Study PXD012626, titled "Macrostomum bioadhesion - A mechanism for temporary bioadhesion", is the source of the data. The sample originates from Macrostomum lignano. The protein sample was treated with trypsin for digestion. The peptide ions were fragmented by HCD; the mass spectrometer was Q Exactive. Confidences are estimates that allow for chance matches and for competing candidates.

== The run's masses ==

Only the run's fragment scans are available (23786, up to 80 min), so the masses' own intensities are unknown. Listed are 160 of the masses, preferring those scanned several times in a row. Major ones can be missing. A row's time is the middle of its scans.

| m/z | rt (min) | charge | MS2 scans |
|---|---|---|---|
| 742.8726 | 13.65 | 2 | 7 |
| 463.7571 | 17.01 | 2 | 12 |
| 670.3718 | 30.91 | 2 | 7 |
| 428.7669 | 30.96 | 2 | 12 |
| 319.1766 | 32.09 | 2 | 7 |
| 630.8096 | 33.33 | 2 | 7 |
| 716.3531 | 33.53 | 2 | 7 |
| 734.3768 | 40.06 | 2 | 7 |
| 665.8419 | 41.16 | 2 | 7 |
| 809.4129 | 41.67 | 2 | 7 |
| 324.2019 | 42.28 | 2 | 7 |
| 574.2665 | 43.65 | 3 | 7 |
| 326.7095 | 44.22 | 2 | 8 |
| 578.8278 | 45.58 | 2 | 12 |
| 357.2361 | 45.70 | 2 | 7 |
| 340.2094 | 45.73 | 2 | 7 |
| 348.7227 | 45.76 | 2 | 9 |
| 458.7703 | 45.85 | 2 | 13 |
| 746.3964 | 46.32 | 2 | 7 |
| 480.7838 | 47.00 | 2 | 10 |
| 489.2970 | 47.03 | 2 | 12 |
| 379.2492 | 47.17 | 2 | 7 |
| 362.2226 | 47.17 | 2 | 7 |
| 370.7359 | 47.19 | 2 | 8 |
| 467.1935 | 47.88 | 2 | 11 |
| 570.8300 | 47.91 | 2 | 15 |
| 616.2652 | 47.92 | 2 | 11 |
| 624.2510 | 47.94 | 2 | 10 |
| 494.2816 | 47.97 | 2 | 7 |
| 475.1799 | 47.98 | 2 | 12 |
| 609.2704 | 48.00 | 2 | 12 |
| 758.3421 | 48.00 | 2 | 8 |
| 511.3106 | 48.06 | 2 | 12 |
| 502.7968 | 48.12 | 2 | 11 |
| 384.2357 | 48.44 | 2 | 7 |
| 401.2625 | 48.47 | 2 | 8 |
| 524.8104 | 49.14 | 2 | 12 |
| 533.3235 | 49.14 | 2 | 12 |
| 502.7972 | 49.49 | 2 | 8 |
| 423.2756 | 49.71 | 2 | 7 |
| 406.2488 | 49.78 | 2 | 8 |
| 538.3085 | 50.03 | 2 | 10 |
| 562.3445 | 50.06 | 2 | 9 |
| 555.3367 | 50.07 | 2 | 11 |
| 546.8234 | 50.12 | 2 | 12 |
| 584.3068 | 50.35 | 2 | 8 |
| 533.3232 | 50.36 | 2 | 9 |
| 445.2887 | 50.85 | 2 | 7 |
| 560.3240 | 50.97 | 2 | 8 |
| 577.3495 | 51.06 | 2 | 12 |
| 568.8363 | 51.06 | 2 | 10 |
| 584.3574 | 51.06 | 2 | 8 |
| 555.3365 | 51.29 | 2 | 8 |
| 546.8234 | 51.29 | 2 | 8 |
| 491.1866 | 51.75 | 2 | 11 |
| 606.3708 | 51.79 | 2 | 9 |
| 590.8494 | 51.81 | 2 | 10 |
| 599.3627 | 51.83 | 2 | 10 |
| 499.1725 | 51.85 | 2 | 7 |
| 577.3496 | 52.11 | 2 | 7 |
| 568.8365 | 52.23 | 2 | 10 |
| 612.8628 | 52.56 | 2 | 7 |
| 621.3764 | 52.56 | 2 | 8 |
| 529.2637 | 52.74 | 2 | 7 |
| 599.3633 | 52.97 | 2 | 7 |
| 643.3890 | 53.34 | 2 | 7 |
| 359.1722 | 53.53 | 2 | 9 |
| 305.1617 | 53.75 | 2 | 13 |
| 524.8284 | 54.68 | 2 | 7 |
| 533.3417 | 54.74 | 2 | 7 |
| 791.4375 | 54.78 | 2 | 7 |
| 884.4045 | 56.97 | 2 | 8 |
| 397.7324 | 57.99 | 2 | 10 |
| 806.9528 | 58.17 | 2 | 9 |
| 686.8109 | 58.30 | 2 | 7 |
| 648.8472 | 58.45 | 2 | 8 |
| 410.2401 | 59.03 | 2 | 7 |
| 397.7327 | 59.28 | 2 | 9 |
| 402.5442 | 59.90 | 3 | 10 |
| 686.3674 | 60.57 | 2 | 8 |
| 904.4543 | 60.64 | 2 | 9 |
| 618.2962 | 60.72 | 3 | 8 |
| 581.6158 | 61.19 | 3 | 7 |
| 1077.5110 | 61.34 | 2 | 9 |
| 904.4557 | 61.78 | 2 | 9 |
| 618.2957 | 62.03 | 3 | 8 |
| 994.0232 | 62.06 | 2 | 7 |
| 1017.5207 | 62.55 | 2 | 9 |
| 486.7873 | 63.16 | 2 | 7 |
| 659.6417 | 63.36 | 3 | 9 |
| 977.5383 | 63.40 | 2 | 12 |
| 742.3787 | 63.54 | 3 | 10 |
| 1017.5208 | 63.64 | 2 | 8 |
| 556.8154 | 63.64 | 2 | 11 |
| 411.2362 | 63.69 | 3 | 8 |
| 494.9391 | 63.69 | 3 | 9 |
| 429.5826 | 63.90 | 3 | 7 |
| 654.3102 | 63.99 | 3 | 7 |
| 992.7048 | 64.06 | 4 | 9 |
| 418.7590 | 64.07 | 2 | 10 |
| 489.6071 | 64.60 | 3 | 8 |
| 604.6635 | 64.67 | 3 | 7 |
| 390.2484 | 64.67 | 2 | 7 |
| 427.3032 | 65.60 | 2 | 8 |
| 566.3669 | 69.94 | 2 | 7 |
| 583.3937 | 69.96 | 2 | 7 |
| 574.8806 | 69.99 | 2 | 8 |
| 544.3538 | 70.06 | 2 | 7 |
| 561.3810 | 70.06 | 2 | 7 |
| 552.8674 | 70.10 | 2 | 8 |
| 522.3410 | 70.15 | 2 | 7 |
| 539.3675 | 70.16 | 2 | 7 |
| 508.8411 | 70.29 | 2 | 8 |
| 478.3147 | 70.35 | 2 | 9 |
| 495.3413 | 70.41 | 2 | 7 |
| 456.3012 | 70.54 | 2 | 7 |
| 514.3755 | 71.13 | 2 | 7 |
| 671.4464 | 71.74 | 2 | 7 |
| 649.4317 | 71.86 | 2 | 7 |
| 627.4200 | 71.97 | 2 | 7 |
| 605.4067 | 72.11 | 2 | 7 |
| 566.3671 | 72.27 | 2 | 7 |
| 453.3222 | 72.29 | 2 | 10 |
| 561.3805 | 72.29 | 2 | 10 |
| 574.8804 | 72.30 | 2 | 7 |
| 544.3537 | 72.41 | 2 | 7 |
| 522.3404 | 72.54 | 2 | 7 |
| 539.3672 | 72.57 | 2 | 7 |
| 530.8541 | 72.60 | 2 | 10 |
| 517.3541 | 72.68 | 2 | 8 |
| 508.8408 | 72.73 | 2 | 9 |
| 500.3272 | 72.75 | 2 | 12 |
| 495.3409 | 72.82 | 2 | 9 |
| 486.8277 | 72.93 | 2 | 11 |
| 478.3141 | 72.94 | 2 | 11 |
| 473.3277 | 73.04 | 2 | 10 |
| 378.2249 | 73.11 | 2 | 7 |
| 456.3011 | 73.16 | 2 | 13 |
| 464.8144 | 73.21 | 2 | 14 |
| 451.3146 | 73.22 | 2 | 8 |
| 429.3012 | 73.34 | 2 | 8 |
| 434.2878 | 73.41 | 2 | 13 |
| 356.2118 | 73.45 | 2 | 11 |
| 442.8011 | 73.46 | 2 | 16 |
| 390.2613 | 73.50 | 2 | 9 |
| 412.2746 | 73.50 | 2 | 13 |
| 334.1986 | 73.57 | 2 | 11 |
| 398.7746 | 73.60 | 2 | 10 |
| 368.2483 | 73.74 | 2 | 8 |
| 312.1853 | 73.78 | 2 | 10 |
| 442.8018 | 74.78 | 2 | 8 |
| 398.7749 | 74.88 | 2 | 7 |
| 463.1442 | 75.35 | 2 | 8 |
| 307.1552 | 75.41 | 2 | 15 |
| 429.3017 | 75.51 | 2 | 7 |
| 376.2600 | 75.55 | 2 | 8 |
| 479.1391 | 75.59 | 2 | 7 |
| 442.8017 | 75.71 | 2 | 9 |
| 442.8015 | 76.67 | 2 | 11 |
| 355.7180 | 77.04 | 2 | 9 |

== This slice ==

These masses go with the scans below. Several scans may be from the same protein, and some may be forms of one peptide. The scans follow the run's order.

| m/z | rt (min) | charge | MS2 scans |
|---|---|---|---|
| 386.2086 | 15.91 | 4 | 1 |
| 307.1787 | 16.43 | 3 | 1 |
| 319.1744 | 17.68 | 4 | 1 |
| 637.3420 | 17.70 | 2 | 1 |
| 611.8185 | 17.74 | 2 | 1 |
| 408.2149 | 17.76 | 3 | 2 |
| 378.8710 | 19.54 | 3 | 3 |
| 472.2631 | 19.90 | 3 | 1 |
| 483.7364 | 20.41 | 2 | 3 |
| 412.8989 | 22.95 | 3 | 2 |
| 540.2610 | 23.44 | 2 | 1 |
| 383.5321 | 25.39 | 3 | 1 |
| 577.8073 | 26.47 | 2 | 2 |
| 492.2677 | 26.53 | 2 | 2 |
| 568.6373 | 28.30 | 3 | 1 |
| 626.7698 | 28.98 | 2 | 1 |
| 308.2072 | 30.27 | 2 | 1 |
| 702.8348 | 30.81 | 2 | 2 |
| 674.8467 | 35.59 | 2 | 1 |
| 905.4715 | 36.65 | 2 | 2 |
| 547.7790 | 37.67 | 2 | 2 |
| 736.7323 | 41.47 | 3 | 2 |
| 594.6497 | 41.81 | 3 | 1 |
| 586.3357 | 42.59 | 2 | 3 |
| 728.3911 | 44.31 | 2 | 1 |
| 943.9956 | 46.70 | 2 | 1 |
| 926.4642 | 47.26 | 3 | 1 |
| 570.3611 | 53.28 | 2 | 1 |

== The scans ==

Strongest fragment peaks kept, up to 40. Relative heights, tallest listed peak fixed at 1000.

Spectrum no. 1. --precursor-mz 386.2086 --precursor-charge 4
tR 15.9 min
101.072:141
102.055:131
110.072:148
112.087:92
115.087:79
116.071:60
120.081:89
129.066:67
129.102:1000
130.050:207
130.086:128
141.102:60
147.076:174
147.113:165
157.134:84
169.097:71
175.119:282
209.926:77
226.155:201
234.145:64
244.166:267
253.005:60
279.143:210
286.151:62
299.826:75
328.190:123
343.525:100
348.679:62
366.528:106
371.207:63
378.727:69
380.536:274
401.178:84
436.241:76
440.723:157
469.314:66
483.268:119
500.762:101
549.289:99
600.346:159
Peptide: KKPPTSGGSGGGGGLAGR with an M+1 precursor
Confidence in the match: 0.35
Runners-up: TPGDTRAQAPRFPK [0.25]
Peak labels for the leading candidate:
  175.119 y1 +R
  129.102 b2(2+) +KK
  226.155 b4(2+) +PP
  299.826 b10(3+)
  286.151 y3-NH3
  440.723 b10-NH3(2+)
  112.087 imm R-NH3

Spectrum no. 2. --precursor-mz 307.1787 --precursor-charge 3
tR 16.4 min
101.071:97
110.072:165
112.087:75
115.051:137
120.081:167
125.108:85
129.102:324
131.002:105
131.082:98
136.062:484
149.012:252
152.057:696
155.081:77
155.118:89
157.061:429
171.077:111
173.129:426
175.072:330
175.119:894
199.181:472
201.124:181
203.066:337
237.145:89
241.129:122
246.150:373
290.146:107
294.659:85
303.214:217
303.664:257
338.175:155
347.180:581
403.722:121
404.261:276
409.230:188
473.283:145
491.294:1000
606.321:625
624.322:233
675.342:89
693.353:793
Peptide: LLSDSTKR
Confidence in the match: 0.99
Peak labels:
  175.119 y1 +R
  303.214 y2 +K
  404.261 y3 +T
  491.294 y4 +S
  246.150 y4(2+)
  606.321 y5 +D
  303.664 y5(2+)
  693.353 y6 +S
  347.180 y6(2+)
  403.722 y7(2+) +L
  473.283 y4-H2O
  237.145 y4-H2O(2+)
  294.659 y5-H2O(2+)
  675.342 y6-H2O
  338.175 y6-H2O(2+)
  199.181 a2
  173.129 internal-LS-CO
  175.072 internal-SD-CO
  201.124 internal-LS
  203.066 internal-SD
  112.087 imm R-NH3

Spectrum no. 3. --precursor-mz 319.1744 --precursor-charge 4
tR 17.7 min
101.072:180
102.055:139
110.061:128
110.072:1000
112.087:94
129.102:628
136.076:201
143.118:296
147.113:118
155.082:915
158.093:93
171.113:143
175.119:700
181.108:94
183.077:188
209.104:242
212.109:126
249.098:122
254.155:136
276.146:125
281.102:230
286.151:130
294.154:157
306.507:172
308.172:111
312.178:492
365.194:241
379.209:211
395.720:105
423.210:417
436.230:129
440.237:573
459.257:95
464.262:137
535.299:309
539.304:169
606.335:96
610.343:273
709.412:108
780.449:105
Peptide: EAGVHAVAVQHR
Confidence in the match: 0.99
Peak labels:
  175.119 y1 +R
  312.178 y2 +H
  440.237 y3 +Q
  539.304 y4 +V
  610.343 y5 +A
  709.412 y6 +V
  780.449 y7 +A
  459.257 y8(2+) +H
  306.507 y8(3+)
  158.093 y1-NH3
  423.210 y3-NH3
  212.109 y3-NH3(2+)
  183.077 b2-H2O
  102.055 a1
  143.118 internal-AV-CO
  171.113 internal-AV
  181.108 internal-HA-CO
  209.104 internal-HA
  294.154 internal-GVH
  308.172 internal-VHA
  365.194 internal-VQH
  379.209 internal-HAVA
  436.230 internal-AVQH
  101.072 imm Q
  110.072 imm H
  112.087 imm R-NH3

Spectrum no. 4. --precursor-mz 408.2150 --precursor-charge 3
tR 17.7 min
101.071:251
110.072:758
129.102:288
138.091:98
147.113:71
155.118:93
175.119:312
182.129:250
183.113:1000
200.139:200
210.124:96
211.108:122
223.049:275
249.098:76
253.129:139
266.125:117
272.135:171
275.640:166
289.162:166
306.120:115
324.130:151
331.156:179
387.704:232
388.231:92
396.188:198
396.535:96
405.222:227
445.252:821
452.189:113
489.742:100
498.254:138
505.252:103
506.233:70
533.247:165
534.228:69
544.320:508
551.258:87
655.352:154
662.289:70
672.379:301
Peptide: QVGEHQVGVNR
Confidence in the match: 0.99
Peak labels:
  175.119 y1 +R
  289.162 y2 +N
  388.231 y3 +V
  445.252 y4 +G
  544.320 y5 +V
  672.379 y6 +Q
  405.222 y7(2+) +H
  498.254 y9(2+) +GE
  551.258 b5
  272.135 y2-NH3
  655.352 y6-NH3
  489.742 y9-NH3(2+)
  210.124 b2-H2O
  211.108 b2-NH3
  396.188 b4-H2O
  533.247 b5-H2O
  534.228 b5-NH3
  662.289 b6-NH3
  331.156 b6-H2O(2+)
  101.071 a1
  200.139 a2
  266.125 internal-HQ
  306.120 internal-GEH-H2O
  324.130 internal-GEH
  452.189 internal-GEHQ
  110.072 imm H

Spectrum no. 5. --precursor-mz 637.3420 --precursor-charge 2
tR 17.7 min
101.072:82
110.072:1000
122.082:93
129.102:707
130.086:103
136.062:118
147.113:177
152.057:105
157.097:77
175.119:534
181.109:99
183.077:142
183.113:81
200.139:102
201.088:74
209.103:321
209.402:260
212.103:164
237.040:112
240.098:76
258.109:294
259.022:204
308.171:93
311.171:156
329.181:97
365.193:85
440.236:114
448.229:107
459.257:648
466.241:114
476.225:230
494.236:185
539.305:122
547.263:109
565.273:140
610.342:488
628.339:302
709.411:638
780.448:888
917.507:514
The same neutral mass as scan 3, at another charge and at about the same time. Shared peaks include scan 3's y1, y3, y4, y5, y6, y7 and y8(2+).
Peptide: EAGVHAVAVQHR
Confidence in the match: 0.99
Peak labels:
  175.119 y1 +R
  440.236 y3 +QH
  539.305 y4 +V
  610.342 y5 +A
  709.411 y6 +V
  780.448 y7 +A
  917.507 y8 +H
  459.257 y8(2+)
  201.088 b2 +EA
  258.109 b3 +G
  494.236 b5 +VH
  565.273 b6 +A
  183.077 b2-H2O
  240.098 b3-H2O
  476.225 b5-H2O
  547.263 b6-H2O
  466.241 a5
  628.339 parent-H2O(2+)
  129.102 internal-GV-CO
  157.097 internal-GV
  181.109 internal-HA-CO
  209.103 internal-HA
  308.171 internal-VHA
  365.193 internal-VQH
  101.072 imm Q
  110.072 imm H

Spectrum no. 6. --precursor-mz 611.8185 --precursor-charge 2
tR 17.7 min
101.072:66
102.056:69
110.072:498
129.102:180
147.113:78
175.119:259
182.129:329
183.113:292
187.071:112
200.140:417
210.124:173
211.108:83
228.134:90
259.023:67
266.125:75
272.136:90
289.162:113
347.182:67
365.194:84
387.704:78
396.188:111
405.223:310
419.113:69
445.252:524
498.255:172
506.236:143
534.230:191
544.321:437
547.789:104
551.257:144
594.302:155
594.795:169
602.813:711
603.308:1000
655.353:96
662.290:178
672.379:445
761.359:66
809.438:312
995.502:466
Same neutral mass as scan 4, at another charge and at about the same time. The peaks in common include that scan's b5, y1, y2, y4, y5, y6, y7(2+) and y9(2+).
Peptide: QVGEHQVGVNR
Confidence in the match: 0.99
Peak labels:
  175.119 y1 +R
  289.162 y2 +N
  445.252 y4 +GV
  544.321 y5 +V
  672.379 y6 +Q
  809.438 y7 +H
  405.223 y7(2+)
  995.502 y9 +GE
  498.255 y9(2+)
  547.789 y10(2+) +V
  228.134 b2 +QV
  551.257 b5 +GEH
  272.136 y2-NH3
  655.353 y6-NH3
  210.124 b2-H2O
  211.108 b2-NH3
  396.188 b4-H2O
  534.230 b5-NH3
  662.290 b6-NH3
  761.359 b7-NH3
  101.072 a1
  200.140 a2
  602.813 parent-H2O(2+)
  603.308 parent-NH3(2+)
  187.071 internal-GE
  266.125 internal-HQ
  365.194 internal-HQV
  102.056 imm E
  110.072 imm H

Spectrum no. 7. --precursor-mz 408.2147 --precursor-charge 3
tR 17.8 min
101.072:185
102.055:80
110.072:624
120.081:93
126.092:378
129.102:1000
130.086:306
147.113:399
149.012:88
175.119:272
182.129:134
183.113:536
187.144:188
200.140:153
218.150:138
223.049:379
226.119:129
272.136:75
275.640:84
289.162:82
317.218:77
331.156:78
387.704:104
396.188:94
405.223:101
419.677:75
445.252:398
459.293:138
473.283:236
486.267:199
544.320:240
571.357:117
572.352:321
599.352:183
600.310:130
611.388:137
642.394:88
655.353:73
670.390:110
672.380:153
The same neutral mass as scan 6, at another charge and at about the same time. Shared peaks include that scan's y1, y2, y4, y5, y6 and y7(2+).
Peptide: QVGEHQVGVNR
Confidence in the match: 0.99
Peak labels:
  175.119 y1 +R
  289.162 y2 +N
  445.252 y4 +GV
  544.320 y5 +V
  672.380 y6 +Q
  405.223 y7(2+) +H
  272.136 y2-NH3
  655.353 y6-NH3
  396.188 b4-H2O
  331.156 b6-H2O(2+)
  101.072 a1
  200.140 a2
  102.055 imm E
  110.072 imm H

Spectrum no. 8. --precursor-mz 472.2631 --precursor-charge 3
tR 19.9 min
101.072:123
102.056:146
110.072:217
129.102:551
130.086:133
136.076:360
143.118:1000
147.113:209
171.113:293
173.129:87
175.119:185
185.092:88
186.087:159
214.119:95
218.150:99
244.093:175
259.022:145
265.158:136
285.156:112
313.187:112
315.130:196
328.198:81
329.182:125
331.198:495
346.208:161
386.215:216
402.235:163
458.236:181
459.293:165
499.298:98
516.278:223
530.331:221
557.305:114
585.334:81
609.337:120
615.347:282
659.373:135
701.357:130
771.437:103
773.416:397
Peptide: SGKGQVSGVVNAPSK
Confidence in the match: 0.90
Peak labels:
  147.113 y1 +K
  331.198 y3 +PS
  402.235 y4 +A
  516.278 y5 +N
  615.347 y6 +V
  771.437 y8 +GV
  458.236 b5
  557.305 b6 +V
  701.357 b8 +SG
  129.102 y1-H2O
  130.086 y1-NH3
  313.187 y3-H2O
  285.156 internal-GQV
  101.072 imm Q

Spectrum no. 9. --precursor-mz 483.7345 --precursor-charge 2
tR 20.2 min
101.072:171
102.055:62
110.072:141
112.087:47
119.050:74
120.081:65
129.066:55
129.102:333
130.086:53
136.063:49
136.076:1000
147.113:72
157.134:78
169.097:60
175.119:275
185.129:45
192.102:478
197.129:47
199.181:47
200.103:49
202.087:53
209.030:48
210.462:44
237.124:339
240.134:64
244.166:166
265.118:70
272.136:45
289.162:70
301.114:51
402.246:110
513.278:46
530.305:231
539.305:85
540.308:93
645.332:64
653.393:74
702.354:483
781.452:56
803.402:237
Peptide: YTGDQLNR
Confidence in the match: 0.99
Peak labels:
  175.119 y1 +R
  289.162 y2 +N
  402.246 y3 +L
  530.305 y4 +Q
  645.332 y5 +D
  702.354 y6 +G
  803.402 y7 +T
  265.118 b2 +YT
  272.136 y2-NH3
  513.278 y4-NH3
  237.124 a2
  301.114 internal-GDQ
  101.072 imm Q
  112.087 imm R-NH3
  136.076 imm Y

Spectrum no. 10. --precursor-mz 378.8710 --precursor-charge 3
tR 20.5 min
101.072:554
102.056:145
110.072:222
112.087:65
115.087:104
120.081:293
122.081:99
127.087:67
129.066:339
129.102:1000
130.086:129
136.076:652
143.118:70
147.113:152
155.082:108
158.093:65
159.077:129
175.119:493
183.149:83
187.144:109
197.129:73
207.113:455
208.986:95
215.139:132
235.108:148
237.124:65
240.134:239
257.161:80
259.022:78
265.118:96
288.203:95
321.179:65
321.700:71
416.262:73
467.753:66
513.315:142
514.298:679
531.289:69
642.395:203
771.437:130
Peptide: GAAYEKPIER with an M+1 precursor
Confidence in the match: 0.99
Peak labels:
  175.119 y1 +R
  514.298 y4 +PIE
  642.395 y5 +K
  321.700 y5(2+)
  771.437 y6 +E
  467.753 y7(2+) +Y
  129.066 b2 +GA
  158.093 y1-NH3
  101.072 a2
  207.113 internal-AY-CO
  235.108 internal-AY
  102.056 imm E
  112.087 imm R-NH3
  136.076 imm Y

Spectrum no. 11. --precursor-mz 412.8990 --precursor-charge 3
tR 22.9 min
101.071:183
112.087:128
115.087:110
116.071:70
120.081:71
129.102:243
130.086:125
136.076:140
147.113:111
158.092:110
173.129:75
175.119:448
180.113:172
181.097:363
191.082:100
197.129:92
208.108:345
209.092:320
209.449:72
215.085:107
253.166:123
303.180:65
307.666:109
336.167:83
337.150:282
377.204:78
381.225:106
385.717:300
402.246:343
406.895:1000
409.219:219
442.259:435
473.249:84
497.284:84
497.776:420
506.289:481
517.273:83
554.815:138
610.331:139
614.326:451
Peptide: QPQLRPDQVR
Confidence in the match: 0.99
Peak labels:
  175.119 y1 +R
  402.246 y3 +QV
  517.273 y4 +D
  614.326 y5 +P
  307.666 y5(2+)
  385.717 y6(2+) +R
  442.259 y7(2+) +L
  506.289 y8(2+) +Q
  554.815 y9(2+) +P
  158.092 y1-NH3
  377.204 y6-NH3(2+)
  497.284 y8-H2O(2+)
  497.776 y8-NH3(2+)
  208.108 b2-H2O
  209.092 b2-NH3
  336.167 b3-H2O
  337.150 b3-NH3
  303.180 b5-H2O(2+)
  409.219 b7-H2O(2+)
  473.249 b8-H2O(2+)
  101.071 a1
  406.895 parent-H2O(3+)
  112.087 imm R-NH3

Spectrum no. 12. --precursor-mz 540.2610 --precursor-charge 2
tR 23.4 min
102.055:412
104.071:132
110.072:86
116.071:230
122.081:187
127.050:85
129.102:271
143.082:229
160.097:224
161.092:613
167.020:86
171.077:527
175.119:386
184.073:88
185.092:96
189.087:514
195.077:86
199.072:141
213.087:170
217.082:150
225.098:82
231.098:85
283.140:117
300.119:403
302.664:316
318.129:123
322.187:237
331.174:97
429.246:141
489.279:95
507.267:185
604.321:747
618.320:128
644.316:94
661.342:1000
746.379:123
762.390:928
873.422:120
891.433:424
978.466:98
Peptide: TSETGPGQFR
Confidence in the match: 0.99
Peak labels:
  175.119 y1 +R
  322.187 y2 +F
  507.267 y4 +GQ
  604.321 y5 +P
  302.664 y5(2+)
  661.342 y6 +G
  331.174 y6(2+)
  762.390 y7 +T
  891.433 y8 +E
  978.466 y9 +S
  189.087 b2 +TS
  318.129 b3 +E
  644.316 y6-NH3
  873.422 y8-H2O
  171.077 b2-H2O
  300.119 b3-H2O
  161.092 a2
  199.072 internal-SE-H2O
  213.087 internal-ET-H2O
  217.082 internal-SE
  231.098 internal-ET
  283.140 internal-PGQ
  102.055 imm E

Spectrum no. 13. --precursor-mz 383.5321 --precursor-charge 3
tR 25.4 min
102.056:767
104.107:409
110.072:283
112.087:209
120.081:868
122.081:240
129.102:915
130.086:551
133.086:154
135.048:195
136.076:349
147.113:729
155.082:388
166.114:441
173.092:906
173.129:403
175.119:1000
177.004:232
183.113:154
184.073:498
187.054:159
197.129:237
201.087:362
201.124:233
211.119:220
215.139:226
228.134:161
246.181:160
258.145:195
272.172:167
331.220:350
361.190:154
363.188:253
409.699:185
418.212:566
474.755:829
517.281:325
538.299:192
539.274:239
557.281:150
Peptide: AEINFQDRR
Confidence in the match: 0.95
Peak labels:
  175.119 y1 +R
  331.220 y2 +R
  166.114 y2(2+)
  361.190 y5(2+) +FQD
  418.212 y6(2+) +N
  474.755 y7(2+) +I
  539.274 y8(2+) +E
  201.087 b2 +AE
  409.699 y6-NH3(2+)
  173.092 a2
  228.134 internal-IN
  102.056 imm E
  112.087 imm R-NH3
  120.081 imm F

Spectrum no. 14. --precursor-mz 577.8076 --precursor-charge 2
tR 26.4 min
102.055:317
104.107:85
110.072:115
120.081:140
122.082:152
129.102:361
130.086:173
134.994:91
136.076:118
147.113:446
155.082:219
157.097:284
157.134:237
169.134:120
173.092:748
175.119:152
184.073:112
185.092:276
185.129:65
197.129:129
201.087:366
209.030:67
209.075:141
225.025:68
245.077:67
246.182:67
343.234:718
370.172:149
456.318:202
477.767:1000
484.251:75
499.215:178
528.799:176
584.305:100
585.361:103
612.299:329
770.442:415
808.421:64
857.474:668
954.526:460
Peptide: AEPSGQELPVK
Confidence in the match: 0.99
Peak labels:
  147.113 y1 +K
  246.182 y2 +V
  343.234 y3 +P
  456.318 y4 +L
  585.361 y5 +E
  770.442 y7 +GQ
  857.474 y8 +S
  954.526 y9 +P
  477.767 y9(2+)
  201.087 b2 +AE
  129.102 y1-H2O
  130.086 y1-NH3
  173.092 a2
  157.097 internal-PS-CO
  169.134 internal-PV-CO
  185.092 internal-PS
  197.129 internal-PV
  370.172 internal-PSGQ
  499.215 internal-PSGQE
  612.299 internal-PSGQEL
  102.055 imm E

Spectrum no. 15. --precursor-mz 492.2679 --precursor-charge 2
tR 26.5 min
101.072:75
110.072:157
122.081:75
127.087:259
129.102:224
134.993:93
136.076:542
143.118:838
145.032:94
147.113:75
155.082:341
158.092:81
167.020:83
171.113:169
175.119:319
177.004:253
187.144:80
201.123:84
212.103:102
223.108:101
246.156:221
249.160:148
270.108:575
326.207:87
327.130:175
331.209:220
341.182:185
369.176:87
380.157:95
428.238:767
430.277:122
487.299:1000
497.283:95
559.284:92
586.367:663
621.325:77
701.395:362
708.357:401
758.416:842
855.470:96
Peptide: AGPGDVGVGVR
Confidence in the match: 0.99
Peak labels:
  175.119 y1 +R
  331.209 y3 +GV
  430.277 y4 +V
  487.299 y5 +G
  586.367 y6 +V
  701.395 y7 +D
  758.416 y8 +G
  855.470 y9 +P
  428.238 y9(2+)
  158.092 y1-NH3
  380.157 b5-H2O
  101.072 a2
  127.087 internal-GP-CO
  155.082 internal-GP
  212.103 internal-GPG
  270.108 internal-PGD
  327.130 internal-GPGD
  369.176 internal-PGDV

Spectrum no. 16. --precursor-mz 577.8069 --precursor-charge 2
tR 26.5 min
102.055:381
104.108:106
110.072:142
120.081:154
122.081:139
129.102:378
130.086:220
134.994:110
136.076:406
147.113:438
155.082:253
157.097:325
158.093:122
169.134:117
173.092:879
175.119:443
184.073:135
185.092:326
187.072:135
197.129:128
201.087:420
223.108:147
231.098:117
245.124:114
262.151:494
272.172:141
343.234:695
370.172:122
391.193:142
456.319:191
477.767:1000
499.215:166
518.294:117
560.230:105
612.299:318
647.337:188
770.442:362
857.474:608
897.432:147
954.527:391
Same precursor as scan 14 and at about the same time. The peaks in common include that scan's b2, y1, y3, y4, y7, y8, y9 and y9(2+).
Peptide: AEPSGQELPVK
Confidence in the match: 0.99
Peak labels:
  147.113 y1 +K
  343.234 y3 +PV
  456.319 y4 +L
  770.442 y7 +GQE
  857.474 y8 +S
  954.527 y9 +P
  477.767 y9(2+)
  201.087 b2 +AE
  129.102 y1-H2O
  130.086 y1-NH3
  173.092 a2
  157.097 internal-PS-CO
  169.134 internal-PV-CO
  185.092 internal-PS
  197.129 internal-PV
  370.172 internal-PSGQ
  499.215 internal-PSGQE
  612.299 internal-PSGQEL
  102.055 imm E

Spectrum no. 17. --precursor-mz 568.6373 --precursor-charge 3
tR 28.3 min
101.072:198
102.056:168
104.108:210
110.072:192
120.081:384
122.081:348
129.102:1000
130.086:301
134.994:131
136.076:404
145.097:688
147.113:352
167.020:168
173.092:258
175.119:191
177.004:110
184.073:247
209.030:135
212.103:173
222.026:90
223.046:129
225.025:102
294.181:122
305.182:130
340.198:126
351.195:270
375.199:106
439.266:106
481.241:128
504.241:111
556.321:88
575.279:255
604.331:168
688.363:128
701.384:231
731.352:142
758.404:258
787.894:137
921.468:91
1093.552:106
Peptide: TAPNKVTAYGPGLETGK
Confidence in the match: 0.99
Peak labels:
  147.113 y1 +K
  305.182 y3 +TG
  604.331 y6 +GLE
  701.384 y7 +P
  351.195 y7(2+)
  758.404 y8 +G
  921.468 y9 +Y
  1093.552 y11 +TA
  173.092 b2 +TA
  129.102 y1-H2O
  130.086 y1-NH3
  145.097 a2
  212.103 internal-GPG
  340.198 internal-PNK
  439.266 internal-PNKV
  102.056 imm E
  136.076 imm Y

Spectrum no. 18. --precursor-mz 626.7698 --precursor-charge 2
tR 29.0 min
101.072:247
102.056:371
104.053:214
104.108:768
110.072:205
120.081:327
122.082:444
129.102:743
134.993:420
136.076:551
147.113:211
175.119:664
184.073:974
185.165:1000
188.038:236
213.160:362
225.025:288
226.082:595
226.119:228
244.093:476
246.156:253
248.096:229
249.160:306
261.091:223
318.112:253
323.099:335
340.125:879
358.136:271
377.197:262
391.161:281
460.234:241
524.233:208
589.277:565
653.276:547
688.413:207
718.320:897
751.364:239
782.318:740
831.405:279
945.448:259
Peptide: ENNLEEM[Oxidation]MAR
Confidence in the match: 0.90
Runners-up: ENNLEEMM[Oxidation]AR [0.10]
Peak labels for the leading candidate:
  175.119 y1 +R
  246.156 y2 +A
  377.197 y3 +M
  524.233 y4 +M[Oxidation]
  653.276 y5 +E
  782.318 y6 +E
  244.093 b2 +EN
  358.136 b3 +N
  460.234 y4-CH4SO
  589.277 y5-CH4SO
  718.320 y6-CH4SO
  831.405 y7-CH4SO
  945.448 y8-CH4SO
  226.082 b2-H2O
  340.125 b3-H2O
  102.056 a1
  104.053 imm M

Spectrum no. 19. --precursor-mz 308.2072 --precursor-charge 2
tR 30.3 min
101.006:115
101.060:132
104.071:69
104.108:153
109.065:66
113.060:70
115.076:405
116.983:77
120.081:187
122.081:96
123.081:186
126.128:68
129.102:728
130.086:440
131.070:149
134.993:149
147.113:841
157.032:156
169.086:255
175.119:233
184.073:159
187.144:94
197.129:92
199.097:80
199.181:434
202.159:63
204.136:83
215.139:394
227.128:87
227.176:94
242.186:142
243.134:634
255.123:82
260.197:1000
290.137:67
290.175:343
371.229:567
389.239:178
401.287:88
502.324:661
Peptide: no peptide assigned

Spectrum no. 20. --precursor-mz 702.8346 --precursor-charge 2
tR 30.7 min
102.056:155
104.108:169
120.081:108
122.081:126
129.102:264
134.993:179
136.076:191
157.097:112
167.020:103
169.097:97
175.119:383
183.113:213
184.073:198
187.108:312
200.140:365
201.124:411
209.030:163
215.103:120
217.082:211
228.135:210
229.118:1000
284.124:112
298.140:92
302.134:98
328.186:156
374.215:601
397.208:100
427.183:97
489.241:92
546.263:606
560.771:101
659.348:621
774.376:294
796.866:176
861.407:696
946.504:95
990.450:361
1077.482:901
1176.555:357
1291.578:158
Peptide: IDVSESDIGDAQR
Confidence in the match: 0.99
Peak labels:
  175.119 y1 +R
  374.215 y3 +AQ
  489.241 y4 +D
  546.263 y5 +G
  659.348 y6 +I
  774.376 y7 +D
  861.407 y8 +S
  990.450 y9 +E
  1077.482 y10 +S
  1176.555 y11 +V
  1291.578 y12 +D
  229.118 b2 +ID
  328.186 b3 +V
  397.208 b4-H2O
  201.124 a2
  169.097 internal-VS-H2O
  187.108 internal-VS
  215.103 internal-DV
  217.082 internal-SE
  284.124 internal-DVS-H2O
  302.134 internal-DVS
  102.056 imm E

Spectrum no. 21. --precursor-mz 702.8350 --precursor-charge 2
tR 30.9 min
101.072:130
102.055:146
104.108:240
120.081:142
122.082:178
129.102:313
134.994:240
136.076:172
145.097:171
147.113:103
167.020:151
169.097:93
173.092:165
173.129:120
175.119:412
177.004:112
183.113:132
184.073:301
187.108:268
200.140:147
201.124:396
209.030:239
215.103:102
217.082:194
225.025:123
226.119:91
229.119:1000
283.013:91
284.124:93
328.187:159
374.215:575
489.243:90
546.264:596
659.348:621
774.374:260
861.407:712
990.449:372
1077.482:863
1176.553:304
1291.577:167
Same precursor as scan 20 and at about the same time. The peaks in common include scan 20's y5, y6, y7, y8, y9, y10, y11 and y12.
Peptide: IDVSESDIGDAQR
Confidence in the match: 0.99
Peak labels:
  175.119 y1 +R
  374.215 y3 +AQ
  489.243 y4 +D
  546.264 y5 +G
  659.348 y6 +I
  774.374 y7 +D
  861.407 y8 +S
  990.449 y9 +E
  1077.482 y10 +S
  1176.553 y11 +V
  1291.577 y12 +D
  229.119 b2 +ID
  328.187 b3 +V
  201.124 a2
  169.097 internal-VS-H2O
  187.108 internal-VS
  215.103 internal-DV
  217.082 internal-SE
  101.072 imm Q
  102.055 imm E

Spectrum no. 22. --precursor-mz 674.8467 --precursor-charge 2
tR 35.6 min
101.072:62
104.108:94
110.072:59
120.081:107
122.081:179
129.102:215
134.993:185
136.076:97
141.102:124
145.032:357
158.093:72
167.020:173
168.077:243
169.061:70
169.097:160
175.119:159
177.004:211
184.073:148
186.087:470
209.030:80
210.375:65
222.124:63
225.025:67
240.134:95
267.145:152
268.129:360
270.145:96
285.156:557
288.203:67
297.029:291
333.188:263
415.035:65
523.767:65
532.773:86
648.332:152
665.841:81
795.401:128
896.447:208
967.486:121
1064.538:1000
Peptide: QGVPATFTVDASR
Confidence in the match: 0.99
Peak labels:
  175.119 y1 +R
  333.188 y3 +AS
  648.332 y6 +TVD
  795.401 y7 +F
  896.447 y8 +T
  967.486 y9 +A
  1064.538 y10 +P
  532.773 y10(2+)
  186.087 b2 +QG
  285.156 b3 +V
  523.767 y10-H2O(2+)
  168.077 b2-H2O
  169.061 b2-NH3
  267.145 b3-H2O
  268.129 b3-NH3
  101.072 a1
  158.093 a2
  665.841 parent-H2O(2+)
  141.102 internal-PA-CO
  169.097 internal-PA
  270.145 internal-PAT
  120.081 imm F

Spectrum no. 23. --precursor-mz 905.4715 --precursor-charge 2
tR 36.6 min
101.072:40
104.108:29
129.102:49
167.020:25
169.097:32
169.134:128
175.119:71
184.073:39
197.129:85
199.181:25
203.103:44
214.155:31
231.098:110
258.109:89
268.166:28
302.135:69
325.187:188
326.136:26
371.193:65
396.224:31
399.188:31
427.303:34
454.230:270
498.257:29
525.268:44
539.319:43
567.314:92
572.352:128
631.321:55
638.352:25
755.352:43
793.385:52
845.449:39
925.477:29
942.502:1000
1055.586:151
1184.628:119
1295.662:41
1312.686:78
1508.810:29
Peptide: TEAPVQEIPGTDQAVVR
Confidence in the match: 0.99
Peak labels:
  175.119 y1 +R
  572.352 y5
  845.449 y8 +GTD
  942.502 y9 +P
  1055.586 y10 +I
  1184.628 y11 +E
  1312.686 y12 +Q
  1508.810 y14 +PV
  231.098 b2 +TE
  302.135 b3 +A
  399.188 b4 +P
  498.257 b5 +V
  755.352 b7 +QE
  925.477 y9-NH3
  1295.662 y12-NH3
  203.103 a2
  371.193 a4
  169.097 internal-AP
  169.134 internal-PV-CO
  197.129 internal-PV
  258.109 internal-QE
  268.166 internal-APV
  325.187 internal-PVQ
  396.224 internal-APVQ
  454.230 internal-PVQE
  567.314 internal-PVQEI
  101.072 imm Q

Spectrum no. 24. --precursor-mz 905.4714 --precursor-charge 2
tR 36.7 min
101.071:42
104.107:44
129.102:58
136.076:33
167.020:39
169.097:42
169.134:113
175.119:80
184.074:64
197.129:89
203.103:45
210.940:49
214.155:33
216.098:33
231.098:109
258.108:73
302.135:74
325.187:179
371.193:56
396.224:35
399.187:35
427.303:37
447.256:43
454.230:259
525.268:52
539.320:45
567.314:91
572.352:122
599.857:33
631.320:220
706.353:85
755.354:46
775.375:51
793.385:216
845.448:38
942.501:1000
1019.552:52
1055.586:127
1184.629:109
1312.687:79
The same precursor as scan 23 and at about the same time. Shared peaks include scan 23's b7, y1, y5, y8, y9, y10, y11 and y12.
Peptide: TEAPVQEIPGTDQAVVR
Confidence in the match: 0.99
Peak labels:
  175.119 y1 +R
  572.352 y5
  845.448 y8 +GTD
  942.501 y9 +P
  1055.586 y10 +I
  1184.629 y11 +E
  1312.687 y12 +Q
  231.098 b2 +TE
  302.135 b3 +A
  399.187 b4 +P
  755.354 b7 +VQE
  203.103 a2
  371.193 a4
  169.097 internal-AP
  169.134 internal-PV-CO
  197.129 internal-PV
  258.108 internal-QE
  325.187 internal-PVQ
  396.224 internal-APVQ
  454.230 internal-PVQE
  567.314 internal-PVQEI
  101.071 imm Q

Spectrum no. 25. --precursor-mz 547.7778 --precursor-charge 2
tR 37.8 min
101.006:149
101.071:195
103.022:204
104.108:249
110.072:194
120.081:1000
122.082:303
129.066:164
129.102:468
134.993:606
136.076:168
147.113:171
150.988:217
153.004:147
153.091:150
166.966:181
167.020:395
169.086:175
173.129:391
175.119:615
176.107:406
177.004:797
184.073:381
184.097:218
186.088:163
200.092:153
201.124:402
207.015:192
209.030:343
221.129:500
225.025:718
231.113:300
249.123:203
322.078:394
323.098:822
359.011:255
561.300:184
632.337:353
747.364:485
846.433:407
Peptide: FTVDASALDR
Confidence in the match: 0.99
Peak labels:
  175.119 y1 +R
  561.300 y5
  632.337 y6 +A
  747.364 y7 +D
  846.433 y8 +V
  249.123 b2 +FT
  231.113 b2-H2O
  221.129 a2
  120.081 imm F

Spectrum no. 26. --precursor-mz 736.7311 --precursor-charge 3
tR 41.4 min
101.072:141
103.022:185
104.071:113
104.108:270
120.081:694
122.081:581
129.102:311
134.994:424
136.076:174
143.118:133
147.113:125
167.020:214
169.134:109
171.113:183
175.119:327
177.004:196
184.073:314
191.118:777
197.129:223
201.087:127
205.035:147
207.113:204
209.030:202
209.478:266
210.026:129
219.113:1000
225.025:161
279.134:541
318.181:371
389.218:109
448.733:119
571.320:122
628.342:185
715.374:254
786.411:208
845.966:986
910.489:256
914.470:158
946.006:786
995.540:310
Peptide: AFVAEPVRPDLVQASGPGLER
Confidence in the match: 0.99
Peak labels:
  175.119 y1 +R
  571.320 y5
  628.342 y6 +G
  715.374 y7 +S
  786.411 y8 +A
  914.470 y9 +Q
  845.966 y16(2+)
  910.489 y17(2+) +E
  946.006 y18(2+) +A
  995.540 y19(2+) +V
  219.113 b2 +AF
  318.181 b3 +V
  389.218 b4 +A
  448.733 y9-H2O(2+)
  191.118 a2
  143.118 internal-VA-CO
  169.134 internal-PV-CO
  171.113 internal-VA
  197.129 internal-PV
  201.087 internal-AE
  101.072 imm Q
  120.081 imm F

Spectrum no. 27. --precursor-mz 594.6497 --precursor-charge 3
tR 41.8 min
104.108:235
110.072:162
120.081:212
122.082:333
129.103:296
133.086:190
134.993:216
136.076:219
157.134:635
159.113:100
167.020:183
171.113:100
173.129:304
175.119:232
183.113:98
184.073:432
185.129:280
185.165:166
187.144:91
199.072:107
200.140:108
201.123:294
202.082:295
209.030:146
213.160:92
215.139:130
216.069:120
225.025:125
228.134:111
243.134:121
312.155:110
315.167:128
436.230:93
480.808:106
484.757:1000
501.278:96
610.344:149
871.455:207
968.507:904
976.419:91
Peptide: ALSNLESVPGGFGHLQR
Confidence in the match: 0.90
Peak labels:
  175.119 y1 +R
  610.344 y5
  871.455 y8 +GGF
  436.230 y8(2+)
  484.757 y9(2+) +P
  185.129 b2 +AL
  968.507 b10
  157.134 a2
  173.129 internal-LS-CO
  183.113 internal-LS-H2O
  184.073 internal-SN-H2O
  200.140 internal-NL-CO
  201.123 internal-LS
  202.082 internal-SN
  215.139 internal-LE-CO
  228.134 internal-NL
  243.134 internal-LE
  315.167 internal-LSN
  110.072 imm H
  120.081 imm F

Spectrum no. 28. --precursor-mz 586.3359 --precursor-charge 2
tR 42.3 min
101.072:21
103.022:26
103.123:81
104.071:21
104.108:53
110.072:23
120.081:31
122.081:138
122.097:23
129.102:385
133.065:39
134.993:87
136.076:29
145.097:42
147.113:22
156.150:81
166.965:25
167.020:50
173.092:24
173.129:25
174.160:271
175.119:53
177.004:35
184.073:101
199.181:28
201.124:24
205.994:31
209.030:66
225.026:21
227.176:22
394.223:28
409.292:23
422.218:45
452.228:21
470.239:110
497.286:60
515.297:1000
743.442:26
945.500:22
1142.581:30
Peptide: no peptide assigned

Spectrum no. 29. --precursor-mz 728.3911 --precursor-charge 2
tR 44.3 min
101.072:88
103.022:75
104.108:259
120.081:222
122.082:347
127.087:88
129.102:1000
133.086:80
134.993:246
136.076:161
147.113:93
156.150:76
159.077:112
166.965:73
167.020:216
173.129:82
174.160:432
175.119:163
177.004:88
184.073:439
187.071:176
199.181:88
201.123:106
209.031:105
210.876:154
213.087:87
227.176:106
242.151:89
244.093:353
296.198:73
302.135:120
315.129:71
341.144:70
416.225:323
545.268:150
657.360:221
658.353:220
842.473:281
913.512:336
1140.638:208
Peptide: DAGAGGLALAIEGPSR with an M+1 precursor
Confidence in the match: 0.90
Peak labels:
  175.119 y1 +R
  416.225 y4 +GPS
  545.268 y5 +E
  658.353 y6 +I
  842.473 y8 +LA
  913.512 y9 +A
  1140.638 y12 +GGL
  187.071 b2 +DA
  244.093 b3 +G
  315.129 b4 +A
  159.077 a2
  242.151 internal-GLA

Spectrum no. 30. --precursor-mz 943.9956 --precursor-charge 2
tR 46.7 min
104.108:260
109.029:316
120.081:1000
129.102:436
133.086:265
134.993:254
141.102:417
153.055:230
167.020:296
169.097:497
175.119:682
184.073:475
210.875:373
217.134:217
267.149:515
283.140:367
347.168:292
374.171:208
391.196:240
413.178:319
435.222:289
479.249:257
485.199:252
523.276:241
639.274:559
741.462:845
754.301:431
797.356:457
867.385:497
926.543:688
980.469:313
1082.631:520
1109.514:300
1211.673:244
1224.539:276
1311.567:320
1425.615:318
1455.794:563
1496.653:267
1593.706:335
Peptide: GGAGTSPFEGVGQPAALTLR with an M+1 precursor
Confidence in the match: 0.90
Peak labels:
  175.119 y1 +R
  741.462 y7
  926.543 y9 +GQ
  1082.631 y11 +GV
  1211.673 y12 +E
  1455.794 y14 +PF
  413.178 b6-H2O
  283.140 internal-GQP
  374.171 internal-PFE
  120.081 imm F

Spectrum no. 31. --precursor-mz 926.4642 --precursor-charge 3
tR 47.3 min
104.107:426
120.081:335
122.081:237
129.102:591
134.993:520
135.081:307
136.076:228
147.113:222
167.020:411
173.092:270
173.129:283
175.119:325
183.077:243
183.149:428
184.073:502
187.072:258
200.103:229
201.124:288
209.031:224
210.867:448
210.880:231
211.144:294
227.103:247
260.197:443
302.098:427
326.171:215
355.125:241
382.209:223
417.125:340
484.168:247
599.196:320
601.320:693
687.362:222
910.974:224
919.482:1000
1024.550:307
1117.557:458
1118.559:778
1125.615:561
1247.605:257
Peptide: EADGEDLPIPESLTANPAEVKPEDLK
Confidence in the match: 0.60
Peak labels:
  147.113 y1 +K
  260.197 y2 +L
  601.320 y5 +PED
  1125.615 y10
  919.482 y17(2+)
  1024.550 y19(2+) +PI
  129.102 y1-H2O
  910.974 y17-NH3(2+)
  183.077 b2-H2O
  355.125 b4-H2O
  484.168 b5-H2O
  599.196 b6-H2O
  173.092 a2
  302.098 internal-DGE
  326.171 internal-DLP
  417.125 internal-DGED

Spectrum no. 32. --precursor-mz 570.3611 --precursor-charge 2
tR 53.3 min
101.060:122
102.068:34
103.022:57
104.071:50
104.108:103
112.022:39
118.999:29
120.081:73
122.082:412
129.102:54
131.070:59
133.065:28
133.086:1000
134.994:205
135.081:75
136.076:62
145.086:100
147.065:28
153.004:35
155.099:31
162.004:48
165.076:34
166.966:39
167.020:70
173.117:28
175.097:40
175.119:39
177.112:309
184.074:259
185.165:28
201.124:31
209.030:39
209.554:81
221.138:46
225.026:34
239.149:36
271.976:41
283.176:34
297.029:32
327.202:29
Peptide: no reliable match

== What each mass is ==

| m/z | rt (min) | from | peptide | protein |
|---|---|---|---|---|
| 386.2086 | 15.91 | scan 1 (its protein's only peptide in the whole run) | KKPPTSGGSGGGGGLAGR with an M+1 precursor (only a guess) | Protein kinase domain-containing protein (A0A1I8HEE9), if the peptide is right (rests on one peptide) |
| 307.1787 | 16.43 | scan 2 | LLSDSTKR | CS domain-containing protein (A0A267E1H9) |
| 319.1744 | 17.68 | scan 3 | EAGVHAVAVQHR | Calponin-homology (CH) domain-containing protein (A0A267FWX4) |
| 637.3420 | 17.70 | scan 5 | EAGVHAVAVQHR | Calponin-homology (CH) domain-containing protein (A0A267FWX4) |
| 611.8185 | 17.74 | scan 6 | QVGEHQVGVNR | Calponin-homology (CH) domain-containing protein (A0A267FWX4) |
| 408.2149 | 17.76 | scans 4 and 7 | QVGEHQVGVNR | Calponin-homology (CH) domain-containing protein (A0A267FWX4) |
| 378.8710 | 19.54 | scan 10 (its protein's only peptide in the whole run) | GAAYEKPIER with an M+1 precursor | 3-oxoacid CoA-transferase (A0A1I8FSW6) (rests on one peptide) |
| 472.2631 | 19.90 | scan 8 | SGKGQVSGVVNAPSK | Calponin-homology (CH) domain-containing protein (A0A267FWX4) |
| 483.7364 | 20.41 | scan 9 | YTGDQLNR | serine--tRNA ligase (A0A1I8JMP1) |
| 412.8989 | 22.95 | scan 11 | QPQLRPDQVR | Calponin-homology (CH) domain-containing protein (A0A267FWX4) |
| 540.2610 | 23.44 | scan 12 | TSETGPGQFR | Calponin-homology (CH) domain-containing protein (A0A267FWX4) |
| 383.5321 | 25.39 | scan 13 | AEINFQDRR | Calponin-homology (CH) domain-containing protein (A0A267FWX4) |
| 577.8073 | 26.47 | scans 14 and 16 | AEPSGQELPVK | Calponin-homology (CH) domain-containing protein (A0A267FWX4) |
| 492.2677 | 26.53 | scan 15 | AGPGDVGVGVR | Calponin-homology (CH) domain-containing protein (A0A267FWX4) |
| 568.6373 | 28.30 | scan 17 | TAPNKVTAYGPGLETGK | Calponin-homology (CH) domain-containing protein (A0A267FWX4) |
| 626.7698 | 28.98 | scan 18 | ENNLEEM[Oxidation]MAR (site uncertain) | CS domain-containing protein (A0A267E1H9) |
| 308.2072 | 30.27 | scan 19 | no label | - |
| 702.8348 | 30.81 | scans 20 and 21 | IDVSESDIGDAQR | Calponin-homology (CH) domain-containing protein (A0A267FWX4) |
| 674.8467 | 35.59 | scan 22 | QGVPATFTVDASR | Calponin-homology (CH) domain-containing protein (A0A267FWX4) |
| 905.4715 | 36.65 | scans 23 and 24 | TEAPVQEIPGTDQAVVR | Calponin-homology (CH) domain-containing protein (A0A267FWX4) |
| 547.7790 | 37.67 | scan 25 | FTVDASALDR | Calponin-homology (CH) domain-containing protein (A0A267FWX4) |
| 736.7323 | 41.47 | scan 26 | AFVAEPVRPDLVQASGPGLER | Calponin-homology (CH) domain-containing protein (A0A267FWX4) |
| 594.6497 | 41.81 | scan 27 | ALSNLESVPGGFGHLQR | Ubiquilin (A0A267FL94) |
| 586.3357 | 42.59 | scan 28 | no label | - |
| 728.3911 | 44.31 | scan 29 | DAGAGGLALAIEGPSR with an M+1 precursor | Calponin-homology (CH) domain-containing protein (A0A267FWX4) |
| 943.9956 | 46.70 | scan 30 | GGAGTSPFEGVGQPAALTLR with an M+1 precursor | Calponin-homology (CH) domain-containing protein (A0A267FWX4) |
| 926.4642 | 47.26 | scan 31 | EADGEDLPIPESLTANPAEVKPEDLK (uncertain) | serine--tRNA ligase (A0A1I8JMP1), if the peptide is right |
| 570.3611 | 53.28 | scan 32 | no label | - |

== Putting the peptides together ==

- Scans 2 and 18: 2 peptides of CS domain-containing protein (BOX15_Mlig002721g5, A0A267E1H9). These scans cover residues 97-104 and 128-137 of its 174 residues.
- Scans 3, 4, 5, 6, 7, 8, 11, 12, 13, 14, 15, 16, 17, 20, 21, 22, 23, 24, 25, 26, 29 and 30: 16 peptides of Calponin-homology (CH) domain-containing protein (BOX15_Mlig032423g3, A0A267FWX4). These scans cover residues 665-674, 764-784, 800-831, 888-912, 1056-1072, 1075-1087, 1463-1478, 1585-1595, 1607-1619, 1778-1789, 1855-1863, 1908-1927 and 1945-1961 of its 2205 residues.